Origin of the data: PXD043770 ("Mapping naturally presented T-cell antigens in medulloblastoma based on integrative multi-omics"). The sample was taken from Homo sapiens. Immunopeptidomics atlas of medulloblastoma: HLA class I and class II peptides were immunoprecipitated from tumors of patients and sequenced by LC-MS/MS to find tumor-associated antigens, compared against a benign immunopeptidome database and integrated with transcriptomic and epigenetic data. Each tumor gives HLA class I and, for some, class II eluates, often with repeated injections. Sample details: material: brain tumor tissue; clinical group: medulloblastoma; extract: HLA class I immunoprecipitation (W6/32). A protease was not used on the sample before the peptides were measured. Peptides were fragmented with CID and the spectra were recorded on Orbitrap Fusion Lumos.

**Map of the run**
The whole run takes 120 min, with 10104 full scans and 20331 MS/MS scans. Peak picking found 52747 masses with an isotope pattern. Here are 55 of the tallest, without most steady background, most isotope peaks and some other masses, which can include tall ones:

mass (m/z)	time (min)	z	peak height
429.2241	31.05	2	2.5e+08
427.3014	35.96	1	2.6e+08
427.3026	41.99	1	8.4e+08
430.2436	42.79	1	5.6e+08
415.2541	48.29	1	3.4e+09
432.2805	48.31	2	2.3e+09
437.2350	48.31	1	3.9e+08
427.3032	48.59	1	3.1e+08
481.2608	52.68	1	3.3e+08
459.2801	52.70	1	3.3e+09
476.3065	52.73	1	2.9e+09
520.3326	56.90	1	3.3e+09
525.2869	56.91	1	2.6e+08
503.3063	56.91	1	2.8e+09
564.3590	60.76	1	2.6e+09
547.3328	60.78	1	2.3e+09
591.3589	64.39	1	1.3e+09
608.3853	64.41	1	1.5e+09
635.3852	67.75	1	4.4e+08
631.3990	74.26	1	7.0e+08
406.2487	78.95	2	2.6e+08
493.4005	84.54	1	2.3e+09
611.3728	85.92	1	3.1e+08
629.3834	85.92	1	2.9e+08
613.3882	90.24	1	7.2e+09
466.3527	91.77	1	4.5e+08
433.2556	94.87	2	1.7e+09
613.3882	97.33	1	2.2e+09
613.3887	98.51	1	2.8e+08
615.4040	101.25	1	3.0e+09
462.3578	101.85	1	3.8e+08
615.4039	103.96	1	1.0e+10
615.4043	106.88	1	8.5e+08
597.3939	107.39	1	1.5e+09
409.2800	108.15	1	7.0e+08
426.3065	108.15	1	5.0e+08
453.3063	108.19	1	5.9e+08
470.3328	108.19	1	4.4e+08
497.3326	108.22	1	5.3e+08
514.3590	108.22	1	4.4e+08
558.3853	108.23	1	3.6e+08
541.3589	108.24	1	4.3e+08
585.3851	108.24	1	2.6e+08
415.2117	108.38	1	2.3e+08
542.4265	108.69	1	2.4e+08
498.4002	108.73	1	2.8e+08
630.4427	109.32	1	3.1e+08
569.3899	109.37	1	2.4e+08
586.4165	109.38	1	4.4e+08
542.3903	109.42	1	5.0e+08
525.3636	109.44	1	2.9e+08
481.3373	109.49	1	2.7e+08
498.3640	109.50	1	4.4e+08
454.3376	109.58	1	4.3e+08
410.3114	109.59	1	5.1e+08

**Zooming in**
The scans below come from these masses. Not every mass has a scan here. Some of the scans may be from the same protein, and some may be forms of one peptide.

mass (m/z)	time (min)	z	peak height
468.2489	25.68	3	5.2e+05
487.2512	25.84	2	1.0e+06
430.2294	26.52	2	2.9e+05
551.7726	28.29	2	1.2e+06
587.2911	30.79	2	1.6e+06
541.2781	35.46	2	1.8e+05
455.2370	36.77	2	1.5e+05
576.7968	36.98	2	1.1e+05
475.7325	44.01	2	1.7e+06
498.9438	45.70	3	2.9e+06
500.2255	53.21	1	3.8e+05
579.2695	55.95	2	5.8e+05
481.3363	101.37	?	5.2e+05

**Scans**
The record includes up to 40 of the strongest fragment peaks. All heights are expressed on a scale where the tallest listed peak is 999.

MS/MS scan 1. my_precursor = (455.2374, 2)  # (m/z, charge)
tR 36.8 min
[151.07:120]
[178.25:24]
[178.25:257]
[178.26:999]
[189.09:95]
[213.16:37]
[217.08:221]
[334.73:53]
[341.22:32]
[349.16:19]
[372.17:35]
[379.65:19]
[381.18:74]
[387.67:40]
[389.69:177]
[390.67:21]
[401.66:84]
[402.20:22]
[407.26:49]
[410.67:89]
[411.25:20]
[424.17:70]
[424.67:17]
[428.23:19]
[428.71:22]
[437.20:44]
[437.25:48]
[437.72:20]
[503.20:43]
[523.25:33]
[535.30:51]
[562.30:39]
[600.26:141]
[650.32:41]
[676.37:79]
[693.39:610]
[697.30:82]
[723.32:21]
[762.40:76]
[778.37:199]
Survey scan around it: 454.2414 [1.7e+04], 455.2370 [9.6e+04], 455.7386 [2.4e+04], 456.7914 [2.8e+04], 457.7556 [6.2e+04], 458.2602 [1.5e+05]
Peptide call: SEGKTFQL
Conf.: highly likely, 95%
Other possibilities: n/a
Source protein: Mitogen-activated protein kinase kinase kinase kinase 5 (MAP4K5, Q9Y4K4)
Marked peaks:
[151.07:120] unknown
[178.25:24] unknown
[178.25:257] unknown
[178.26:999] unknown
[189.09:95] a2+
[213.16:37] unknown
[217.08:221] b2+
[334.73:53] unknown
[341.22:32] unknown
[349.16:19] unknown
[372.17:35] unknown
[379.65:19] unknown
[381.18:74] b7-NH3++
[387.67:40] unknown
[389.69:177] b7++
[390.67:21] unknown
[401.66:84] unknown
[402.20:22] b4+
[407.26:49] unknown
[410.67:89] unknown
[411.25:20] unknown
[424.17:70] unknown
[424.67:17] unknown
[428.23:19] unknown
[428.71:22] unknown
[437.20:44] unknown
[437.25:48] unknown
[437.72:20] unknown
[503.20:43] unknown
[523.25:33] unknown
[535.30:51] unknown
[562.30:39] unknown
[600.26:141] unknown
[650.32:41] b6+
[676.37:79] y6-NH3+
[693.39:610] y6+
[697.30:82] unknown
[723.32:21] unknown
[762.40:76] unknown
[778.37:199] b7+

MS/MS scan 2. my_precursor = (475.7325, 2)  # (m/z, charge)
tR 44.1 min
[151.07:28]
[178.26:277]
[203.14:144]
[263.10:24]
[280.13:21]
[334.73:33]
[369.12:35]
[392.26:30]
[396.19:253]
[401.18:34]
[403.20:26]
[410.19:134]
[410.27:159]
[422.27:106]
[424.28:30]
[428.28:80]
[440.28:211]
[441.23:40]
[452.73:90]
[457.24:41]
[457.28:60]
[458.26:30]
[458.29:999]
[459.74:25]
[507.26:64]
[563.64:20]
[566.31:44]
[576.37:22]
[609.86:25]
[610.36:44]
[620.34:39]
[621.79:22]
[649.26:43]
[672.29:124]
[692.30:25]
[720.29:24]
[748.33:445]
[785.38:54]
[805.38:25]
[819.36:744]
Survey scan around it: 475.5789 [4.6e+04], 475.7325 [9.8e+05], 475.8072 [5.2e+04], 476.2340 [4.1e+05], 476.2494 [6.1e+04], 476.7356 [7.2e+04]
Peptide call: FDRDDVAL
Conf.: highly likely, 95%
Other possibilities: n/a
Source protein: Ferritin light chain (FTL, P02792) (or a close relative)
Marked peaks:
[151.07:28] unknown
[178.26:277] unknown
[203.14:144] y2+
[263.10:24] b2+
[280.13:21] unknown
[334.73:33] unknown
[369.12:35] unknown
[392.26:30] unknown
[396.19:253] unknown
[401.18:34] b7-H2O++
[403.20:26] unknown
[410.19:134] b7++
[410.27:159] unknown
[422.27:106] unknown
[424.28:30] unknown
[428.28:80] unknown
[440.28:211] unknown
[441.23:40] unknown
[452.73:90] unknown
[457.24:41] unknown
[457.28:60] unknown
[458.26:30] unknown
[458.29:999] unknown
[459.74:25] unknown
[507.26:64] unknown
[563.64:20] unknown
[566.31:44] unknown
[576.37:22] unknown
[609.86:25] unknown
[610.36:44] unknown
[620.34:39] unknown
[621.79:22] unknown
[649.26:43] b5+
[672.29:124] unknown
[692.30:25] unknown
[720.29:24] unknown
[748.33:445] b6+
[785.38:54] y7-H2O+
[805.38:25] unknown
[819.36:744] b7+
Another precursor seems to contribute: REYQDLLNVKM[Oxidation] (3+, m/z 475.58): 507.26 y4+ | 620.34 y5+ | 692.30 b5+ | 805.38 b6+

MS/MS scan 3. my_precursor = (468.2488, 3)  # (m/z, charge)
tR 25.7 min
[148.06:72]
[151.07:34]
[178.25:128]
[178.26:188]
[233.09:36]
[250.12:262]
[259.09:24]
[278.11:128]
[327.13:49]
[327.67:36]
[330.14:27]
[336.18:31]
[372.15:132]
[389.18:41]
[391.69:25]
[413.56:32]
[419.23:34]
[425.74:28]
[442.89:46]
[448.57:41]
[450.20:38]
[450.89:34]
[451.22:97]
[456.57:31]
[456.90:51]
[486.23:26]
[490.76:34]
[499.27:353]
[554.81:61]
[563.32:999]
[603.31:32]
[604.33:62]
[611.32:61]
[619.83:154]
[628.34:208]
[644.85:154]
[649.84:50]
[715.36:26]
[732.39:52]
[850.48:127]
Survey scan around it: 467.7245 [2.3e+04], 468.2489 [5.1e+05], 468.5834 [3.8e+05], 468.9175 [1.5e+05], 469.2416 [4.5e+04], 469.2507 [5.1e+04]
Peptide call: NYKPPAQKSIQE
Conf.: almost certain, 99%
Other possibilities: n/a
Source protein: Rho GDP-dissociation inhibitor 1 (ARHGDIA, P52565)
Marked peaks:
[148.06:72] y1+
[151.07:34] unknown
[178.25:128] unknown
[178.26:188] unknown
[233.09:36] unknown
[250.12:262] a2+
[259.09:24] y2-NH3+
[278.11:128] b2+
[327.13:49] unknown
[327.67:36] b6-NH3++
[330.14:27] unknown
[336.18:31] b6++
[372.15:132] unknown
[389.18:41] b3-NH3+
[391.69:25] b7-NH3++
[413.56:32] unknown
[419.23:34] unknown
[425.74:28] unknown
[442.89:46] unknown
[448.57:41] unknown
[450.20:38] unknown
[450.89:34] unknown
[451.22:97] unknown
[456.57:31] unknown
[456.90:51] unknown
[486.23:26] b4-NH3+
[490.76:34] y9-NH3++
[499.27:353] y9++
[554.81:61] y10-NH3++
[563.32:999] y10++
[603.31:32] unknown
[604.33:62] y5+
[611.32:61] unknown
[619.83:154] b11-NH3++
[628.34:208] b11++
[644.85:154] y11++
[649.84:50] unknown
[715.36:26] y6-NH3+
[732.39:52] y6+
[850.48:127] unknown

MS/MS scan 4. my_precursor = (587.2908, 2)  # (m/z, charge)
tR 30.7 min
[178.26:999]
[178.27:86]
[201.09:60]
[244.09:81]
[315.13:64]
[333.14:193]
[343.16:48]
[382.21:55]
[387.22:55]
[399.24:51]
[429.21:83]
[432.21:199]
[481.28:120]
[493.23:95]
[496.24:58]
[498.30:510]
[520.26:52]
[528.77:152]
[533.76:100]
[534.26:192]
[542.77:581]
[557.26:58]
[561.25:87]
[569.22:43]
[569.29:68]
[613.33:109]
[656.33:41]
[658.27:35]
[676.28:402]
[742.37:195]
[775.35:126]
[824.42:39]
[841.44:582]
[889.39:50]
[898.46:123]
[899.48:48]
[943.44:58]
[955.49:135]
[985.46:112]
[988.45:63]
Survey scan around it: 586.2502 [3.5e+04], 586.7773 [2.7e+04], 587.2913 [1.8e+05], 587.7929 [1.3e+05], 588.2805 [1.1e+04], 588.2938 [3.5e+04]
Peptide call: GKVNVDEVGGEA
Conf.: almost certain, 99%
Other possibilities: n/a
Source protein: Hemoglobin subunit beta (HBB, P68871) (or a close relative)
Marked peaks:
[178.26:999] unknown
[178.27:86] unknown
[201.09:60] y2-H2O+
[244.09:81] int. GGE
[315.13:64] y4-H2O+
[333.14:193] y4+
[343.16:48] int. EVGG
[382.21:55] b4-NH3+
[387.22:55] unknown
[399.24:51] b4+
[429.21:83] unknown
[432.21:199] y5+
[481.28:120] b5-NH3+
[493.23:95] unknown
[496.24:58] unknown
[498.30:510] b5+
[520.26:52] unknown
[528.77:152] unknown
[533.76:100] b11-H2O++
[534.26:192] b11-NH3++
[542.77:581] b11++
[557.26:58] unknown
[561.25:87] y6+
[569.22:43] unknown
[569.29:68] unknown
[613.33:109] b6+
[656.33:41] unknown
[658.27:35] y7-H2O+
[676.28:402] y7+
[742.37:195] b7+
[775.35:126] y8+
[824.42:39] b8-NH3+
[841.44:582] b8+
[889.39:50] y9+
[898.46:123] b9+
[899.48:48] unknown
[943.44:58] unknown
[955.49:135] b10+
[985.46:112] unknown
[988.45:63] y10+

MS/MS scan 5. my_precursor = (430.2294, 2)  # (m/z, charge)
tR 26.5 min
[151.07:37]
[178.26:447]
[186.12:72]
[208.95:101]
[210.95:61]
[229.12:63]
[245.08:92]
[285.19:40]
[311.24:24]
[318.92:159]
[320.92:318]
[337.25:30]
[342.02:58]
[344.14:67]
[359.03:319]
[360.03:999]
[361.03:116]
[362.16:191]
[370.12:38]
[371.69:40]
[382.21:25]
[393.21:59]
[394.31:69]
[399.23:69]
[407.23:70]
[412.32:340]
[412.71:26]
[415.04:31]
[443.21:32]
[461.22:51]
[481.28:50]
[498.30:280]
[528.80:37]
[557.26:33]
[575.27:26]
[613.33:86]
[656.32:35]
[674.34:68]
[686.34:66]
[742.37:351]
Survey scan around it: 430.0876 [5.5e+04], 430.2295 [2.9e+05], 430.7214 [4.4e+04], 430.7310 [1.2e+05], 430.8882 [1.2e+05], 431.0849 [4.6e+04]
Relative to scan 4, this peptide measures about 314.12 Da lighter. Shared peaks include that scan's b4+, b5+, b6+ and b7+. Shifted by that mass: scan 4's y7+ to 362.16 (y3+ here), y8+ to 461.22 (y4+ here), y9+ to 575.27 (y5+ here), y10+ to 674.34 (y6+ here).
Peptide call: GKVNVDEV
Conf.: almost certain, 99%
Other possibilities: n/a
Source protein: Hemoglobin subunit beta (HBB, P68871) (or a close relative)
Marked peaks:
[151.07:37] unknown
[178.26:447] unknown
[186.12:72] b2+
[208.95:101] unknown
[210.95:61] unknown
[229.12:63] y2-H2O+
[245.08:92] unknown
[285.19:40] b3+
[311.24:24] unknown
[318.92:159] unknown
[320.92:318] unknown
[337.25:30] unknown
[342.02:58] unknown
[344.14:67] y3-H2O+
[359.03:319] unknown
[360.03:999] unknown
[361.03:116] unknown
[362.16:191] y3+
[370.12:38] unknown
[371.69:40] b7++
[382.21:25] b4-NH3+
[393.21:59] y7-NH3++
[394.31:69] unknown
[399.23:69] b4+
[407.23:70] unknown
[412.32:340] unknown
[412.71:26] unknown
[415.04:31] unknown
[443.21:32] y4-H2O+
[461.22:51] y4+
[481.28:50] b5-NH3+
[498.30:280] b5+
[528.80:37] unknown
[557.26:33] y5-H2O+
[575.27:26] y5+
[613.33:86] b6+
[656.32:35] y6-H2O+
[674.34:68] y6+
[686.34:66] unknown
[742.37:351] b7+

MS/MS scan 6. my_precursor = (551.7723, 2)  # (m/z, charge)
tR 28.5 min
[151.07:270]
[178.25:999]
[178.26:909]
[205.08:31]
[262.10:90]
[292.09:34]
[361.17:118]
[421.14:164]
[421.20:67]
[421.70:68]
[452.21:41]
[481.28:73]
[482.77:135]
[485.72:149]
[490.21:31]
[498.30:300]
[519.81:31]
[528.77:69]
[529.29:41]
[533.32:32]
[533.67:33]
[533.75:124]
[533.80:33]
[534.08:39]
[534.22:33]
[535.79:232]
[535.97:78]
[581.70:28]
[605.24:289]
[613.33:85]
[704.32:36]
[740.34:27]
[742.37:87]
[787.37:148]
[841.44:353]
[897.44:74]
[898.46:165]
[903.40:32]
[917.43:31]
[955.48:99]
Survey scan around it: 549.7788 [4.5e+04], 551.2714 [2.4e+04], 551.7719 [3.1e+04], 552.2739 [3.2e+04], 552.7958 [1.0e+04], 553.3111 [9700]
Against scan 4, this peptide measures about 71.04 Da lighter. Recurring here: scan 4's b5+, b6+, b7+, b8+, b9+ and b10+. Shifted by that mass: scan 4's y4+ to 262.10 (y3+ here), y5+ to 361.17 (y4+ here), y6+ to 490.21 (y5+ here), y7+ to 605.24 (y6+ here), y10+ to 917.43 (y9+ here).
Peptide call: GKVNVDEVGGE
Conf.: almost certain, 99%
Other possibilities: n/a
Source protein: Hemoglobin subunit beta (HBB, P68871) (or a close relative)
Marked peaks:
[151.07:270] unknown
[178.25:999] unknown
[178.26:909] unknown
[205.08:31] y2+
[262.10:90] y3+
[292.09:34] unknown
[361.17:118] y4+
[421.14:164] unknown
[421.20:67] unknown
[421.70:68] unknown
[452.21:41] unknown
[481.28:73] b5-NH3+
[482.77:135] unknown
[485.72:149] unknown
[490.21:31] y5+
[498.30:300] b5+
[519.81:31] unknown
[528.77:69] unknown
[529.29:41] unknown
[533.32:32] unknown
[533.67:33] unknown
[533.75:124] unknown
[533.80:33] unknown
[534.08:39] unknown
[534.22:33] unknown
[535.79:232] unknown
[535.97:78] unknown
[581.70:28] unknown
[605.24:289] y6+
[613.33:85] b6+
[704.32:36] unknown
[740.34:27] unknown
[742.37:87] b7+
[787.37:148] unknown
[841.44:353] b8+
[897.44:74] unknown
[898.46:165] b9+
[903.40:32] unknown
[917.43:31] y9+
[955.48:99] b10+

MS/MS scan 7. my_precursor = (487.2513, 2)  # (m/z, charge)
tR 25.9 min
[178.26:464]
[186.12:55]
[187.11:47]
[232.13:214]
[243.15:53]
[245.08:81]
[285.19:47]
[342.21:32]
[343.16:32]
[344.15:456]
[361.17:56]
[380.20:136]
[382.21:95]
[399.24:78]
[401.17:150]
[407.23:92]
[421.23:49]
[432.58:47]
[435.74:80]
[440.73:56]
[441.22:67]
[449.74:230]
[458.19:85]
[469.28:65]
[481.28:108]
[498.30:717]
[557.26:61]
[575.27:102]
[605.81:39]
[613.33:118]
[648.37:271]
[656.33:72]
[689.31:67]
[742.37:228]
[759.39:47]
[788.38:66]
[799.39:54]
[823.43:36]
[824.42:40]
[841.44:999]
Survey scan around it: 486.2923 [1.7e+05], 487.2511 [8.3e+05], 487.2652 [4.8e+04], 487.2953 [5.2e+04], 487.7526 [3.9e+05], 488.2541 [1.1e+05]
Compared with scan 5, the neutral mass is about 114.04 Da heavier. The peaks in common include that scan's b2+, b3+, b4+, b5+, b6+ and b7+. Moved by the same mass: that scan's y4+ to 575.27 (y6+ here), y5+ to 689.31 (y7+ here), y6+ to 788.38 (y8+ here).
Peptide call: GKVNVDEVGG
Conf.: almost certain, 99%
Other possibilities: n/a
Source protein: Hemoglobin subunit beta (HBB, P68871) (or a close relative)
Marked peaks:
[178.26:464] unknown
[186.12:55] b2+
[187.11:47] unknown
[232.13:214] y3+
[243.15:53] unknown
[245.08:81] int. DE
[285.19:47] b3+
[342.21:32] int. KVN
[343.16:32] y4-H2O+
[344.15:456] int. VDE
[361.17:56] y4+
[380.20:136] unknown
[382.21:95] b4-NH3+
[399.24:78] b4+
[401.17:150] int. DEVG
[407.23:92] unknown
[421.23:49] b8++
[432.58:47] unknown
[435.74:80] unknown
[440.73:56] b9-H2O++
[441.22:67] b9-NH3++
[449.74:230] b9++
[458.19:85] y5-H2O+
[469.28:65] unknown
[481.28:108] b5-NH3+
[498.30:717] b5+
[557.26:61] y6-H2O+
[575.27:102] y6+
[605.81:39] unknown
[613.33:118] b6+
[648.37:271] unknown
[656.33:72] unknown
[689.31:67] y7+
[742.37:228] b7+
[759.39:47] unknown
[788.38:66] y8+
[799.39:54] unknown
[823.43:36] b8-H2O+
[824.42:40] b8-NH3+
[841.44:999] b8+

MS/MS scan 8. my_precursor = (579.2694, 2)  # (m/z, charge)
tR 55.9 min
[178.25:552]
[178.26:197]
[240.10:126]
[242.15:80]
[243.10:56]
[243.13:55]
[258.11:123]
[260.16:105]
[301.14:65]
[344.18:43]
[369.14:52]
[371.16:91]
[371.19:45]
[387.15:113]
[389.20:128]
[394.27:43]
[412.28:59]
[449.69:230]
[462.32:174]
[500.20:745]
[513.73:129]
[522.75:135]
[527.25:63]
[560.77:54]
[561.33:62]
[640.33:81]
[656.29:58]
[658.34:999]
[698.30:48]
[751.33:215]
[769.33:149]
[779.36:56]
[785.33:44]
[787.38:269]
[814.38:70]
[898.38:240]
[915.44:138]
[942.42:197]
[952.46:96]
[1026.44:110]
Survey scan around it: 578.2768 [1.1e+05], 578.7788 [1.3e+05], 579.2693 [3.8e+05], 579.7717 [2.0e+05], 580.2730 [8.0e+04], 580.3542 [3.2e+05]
Peptide call: [Acetyl]-AEQEPTAEQL
Conf.: almost certain, 99%
Other possibilities: n/a
Source protein: Rho GDP-dissociation inhibitor 1 (ARHGDIA, P52565)
Marked peaks:
[178.25:552] unknown
[178.26:197] unknown
[240.10:126] int. EQ-H2O
[242.15:80] y2-H2O+
[243.10:56] b2+
[243.13:55] y2-NH3+
[258.11:123] int. EQ
[260.16:105] y2+
[301.14:65] unknown
[344.18:43] unknown
[369.14:52] int. EQE-H2O
[371.16:91] b3+
[371.19:45] y3-H2O+
[387.15:113] int. EQE
[389.20:128] y3+
[394.27:43] unknown
[412.28:59] unknown
[449.69:230] unknown
[462.32:174] unknown
[500.20:745] b4+
[513.73:129] unknown
[522.75:135] unknown
[527.25:63] int. PTAEQ
[560.77:54] unknown
[561.33:62] unknown
[640.33:81] y6-H2O+
[656.29:58] unknown
[658.34:999] y6+
[698.30:48] b6+
[751.33:215] b7-H2O+
[769.33:149] b7+
[779.36:56] unknown
[785.33:44] unknown
[787.38:269] y7+
[814.38:70] unknown
[898.38:240] b8+
[915.44:138] y8+
[942.42:197] unknown
[952.46:96] unknown
[1026.44:110] b9+

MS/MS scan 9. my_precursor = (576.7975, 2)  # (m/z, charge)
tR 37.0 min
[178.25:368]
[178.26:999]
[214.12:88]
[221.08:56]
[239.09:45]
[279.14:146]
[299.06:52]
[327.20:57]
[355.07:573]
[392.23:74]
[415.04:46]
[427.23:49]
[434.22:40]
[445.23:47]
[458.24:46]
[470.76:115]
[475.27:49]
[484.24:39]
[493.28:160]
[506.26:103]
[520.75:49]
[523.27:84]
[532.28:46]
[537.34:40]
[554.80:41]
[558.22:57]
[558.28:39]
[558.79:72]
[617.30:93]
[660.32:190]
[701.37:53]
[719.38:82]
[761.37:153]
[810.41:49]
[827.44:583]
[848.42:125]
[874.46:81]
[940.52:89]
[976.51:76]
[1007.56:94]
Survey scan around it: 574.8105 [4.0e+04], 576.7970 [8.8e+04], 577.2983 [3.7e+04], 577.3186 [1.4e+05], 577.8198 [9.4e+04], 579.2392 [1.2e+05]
Peptide call: [Acetyl]-VHLTPEEKSA
Conf.: almost certain, 99%
Other possibilities: n/a
Source protein: Hemoglobin subunit beta (HBB, P68871) (or a close relative)
Marked peaks:
[178.25:368] unknown
[178.26:999] unknown
[214.12:88] unknown
[221.08:56] unknown
[239.09:45] unknown
[279.14:146] b2+
[299.06:52] unknown
[327.20:57] unknown
[355.07:573] unknown
[392.23:74] b3+
[415.04:46] unknown
[427.23:49] unknown
[434.22:40] y4+
[445.23:47] unknown
[458.24:46] unknown
[470.76:115] unknown
[475.27:49] b4-H2O+
[484.24:39] int. PEEK
[493.28:160] b4+
[506.26:103] y9++
[520.75:49] unknown
[523.27:84] b9-H2O++
[532.28:46] b9++
[537.34:40] unknown
[554.80:41] unknown
[558.22:57] unknown
[558.28:39] unknown
[558.79:72] unknown
[617.30:93] unknown
[660.32:190] y6+
[701.37:53] unknown
[719.38:82] b6+
[761.37:153] y7+
[810.41:49] unknown
[827.44:583] unknown
[848.42:125] b7+
[874.46:81] y8+
[940.52:89] unknown
[976.51:76] b8+
[1007.56:94] unknown
Another precursor seems to contribute: VNLPINGNGKQ (2+, m/z 577.32): 214.12 b2+ | 327.20 b3+ | 537.34 b5+ | 617.30 y6+ | 827.44 y8+ | 940.52 y9+ | 1007.56 b10+

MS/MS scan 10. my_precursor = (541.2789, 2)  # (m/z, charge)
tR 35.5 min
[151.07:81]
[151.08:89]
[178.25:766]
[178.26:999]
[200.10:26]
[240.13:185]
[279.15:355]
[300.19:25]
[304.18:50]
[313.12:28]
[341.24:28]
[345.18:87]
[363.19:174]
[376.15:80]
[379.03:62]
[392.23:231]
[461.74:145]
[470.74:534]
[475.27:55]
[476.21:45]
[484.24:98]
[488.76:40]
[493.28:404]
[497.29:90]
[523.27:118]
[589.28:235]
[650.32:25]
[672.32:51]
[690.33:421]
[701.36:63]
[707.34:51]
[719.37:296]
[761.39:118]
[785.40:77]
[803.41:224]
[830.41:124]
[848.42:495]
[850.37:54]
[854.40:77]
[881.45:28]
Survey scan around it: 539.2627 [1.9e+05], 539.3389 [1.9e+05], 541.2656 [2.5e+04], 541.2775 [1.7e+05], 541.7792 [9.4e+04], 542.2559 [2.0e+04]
Against scan 9, this peptide measures about 71.04 Da lighter. Recurring here: scan 9's b2+, b3+, b4+, b6+ and b7+. Shifted by that mass, divided by the ion's charge: scan 9's y4+ to 363.19 (y3+ here), y6+ to 589.28 (y5+ here), y7+ to 690.33 (y6+ here), y8+ to 803.41 (y7+ here), y9++ to 470.74 (y8++ here).
Peptide call: [Acetyl]-VHLTPEEKS
Conf.: almost certain, 99%
Other possibilities: n/a
Source protein: Hemoglobin subunit beta (HBB, P68871) (or a close relative)
Marked peaks:
[151.07:81] unknown
[151.08:89] unknown
[178.25:766] unknown
[178.26:999] unknown
[200.10:26] unknown
[240.13:185] unknown
[279.15:355] b2+
[300.19:25] unknown
[304.18:50] unknown
[313.12:28] unknown
[341.24:28] unknown
[345.18:87] y3-H2O+
[363.19:174] y3+
[376.15:80] unknown
[379.03:62] unknown
[392.23:231] b3+
[461.74:145] y8-H2O++
[470.74:534] y8++
[475.27:55] b4-H2O+
[476.21:45] unknown
[484.24:98] int. PEEK
[488.76:40] b8++
[493.28:404] b4+
[497.29:90] unknown
[523.27:118] unknown
[589.28:235] y5+
[650.32:25] unknown
[672.32:51] y6-H2O+
[690.33:421] y6+
[701.36:63] b6-H2O+
[707.34:51] unknown
[719.37:296] b6+
[761.39:118] unknown
[785.40:77] y7-H2O+
[803.41:224] y7+
[830.41:124] b7-H2O+
[848.42:495] b7+
[850.37:54] unknown
[854.40:77] unknown
[881.45:28] unknown

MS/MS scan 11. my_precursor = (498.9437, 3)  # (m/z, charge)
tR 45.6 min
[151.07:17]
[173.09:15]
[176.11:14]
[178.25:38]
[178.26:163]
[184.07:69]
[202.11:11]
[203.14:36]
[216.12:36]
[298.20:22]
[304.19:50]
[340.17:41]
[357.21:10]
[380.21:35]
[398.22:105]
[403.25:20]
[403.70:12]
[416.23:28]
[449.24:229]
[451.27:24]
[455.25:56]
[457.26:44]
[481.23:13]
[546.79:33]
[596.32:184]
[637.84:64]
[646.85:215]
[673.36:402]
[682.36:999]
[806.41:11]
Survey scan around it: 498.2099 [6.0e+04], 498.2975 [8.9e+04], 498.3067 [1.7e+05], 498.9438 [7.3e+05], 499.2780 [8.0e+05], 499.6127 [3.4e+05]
Peptide call: VHLTPEEKSAVTAL
Conf.: highly likely, 90%
Other possibilities: n/a
Source protein: Hemoglobin subunit beta (HBB, P68871) (or a close relative)
Marked peaks:
[151.07:17] unknown
[173.09:15] int. TA
[176.11:14] unknown
[178.25:38] unknown
[178.26:163] unknown
[184.07:69] unknown
[202.11:11] unknown
[203.14:36] y2+
[216.12:36] unknown
[298.20:22] unknown
[304.19:50] y3+
[340.17:41] unknown
[357.21:10] unknown
[380.21:35] unknown
[398.22:105] unknown
[403.25:20] y4+
[403.70:12] b7++
[416.23:28] unknown
[449.24:229] unknown
[451.27:24] b4+
[455.25:56] unknown
[457.26:44] unknown
[481.23:13] unknown
[546.79:33] b10++
[596.32:184] b11++
[637.84:64] b12-H2O++
[646.85:215] b12++
[673.36:402] b13-H2O++
[682.36:999] b13++
[806.41:11] b7+

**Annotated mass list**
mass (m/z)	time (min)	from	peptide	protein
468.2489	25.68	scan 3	NYKPPAQKSIQE	ARHGDIA
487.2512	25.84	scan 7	GKVNVDEVGG	HBB (or a close relative)
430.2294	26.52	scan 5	GKVNVDEV	HBB (or a close relative)
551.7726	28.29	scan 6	GKVNVDEVGGE	HBB (or a close relative)
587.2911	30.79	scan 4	GKVNVDEVGGEA	HBB (or a close relative)
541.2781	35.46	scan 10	[Acetyl]-VHLTPEEKS	HBB (or a close relative)
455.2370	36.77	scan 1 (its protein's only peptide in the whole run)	SEGKTFQL	MAP4K5 (rests on one peptide)
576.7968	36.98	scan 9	[Acetyl]-VHLTPEEKSA	HBB (or a close relative)
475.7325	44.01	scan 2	FDRDDVAL	FTL (or a close relative)
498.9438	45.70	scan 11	VHLTPEEKSAVTAL	HBB (or a close relative)
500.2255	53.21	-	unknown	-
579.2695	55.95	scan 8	[Acetyl]-AEQEPTAEQL	ARHGDIA
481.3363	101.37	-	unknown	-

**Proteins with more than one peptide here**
- Scans 3 and 8: 2 peptides of Rho GDP-dissociation inhibitor 1 (ARHGDIA, P52565). These scans cover residues 2-11 and 26-37 of its 204 residues.
- Scans 4, 5, 6, 7, 9, 10 and 11: 7 peptides of Hemoglobin subunit beta (HBB, P68871). These scans cover residues 2-15 and 17-28 of its 147 residues.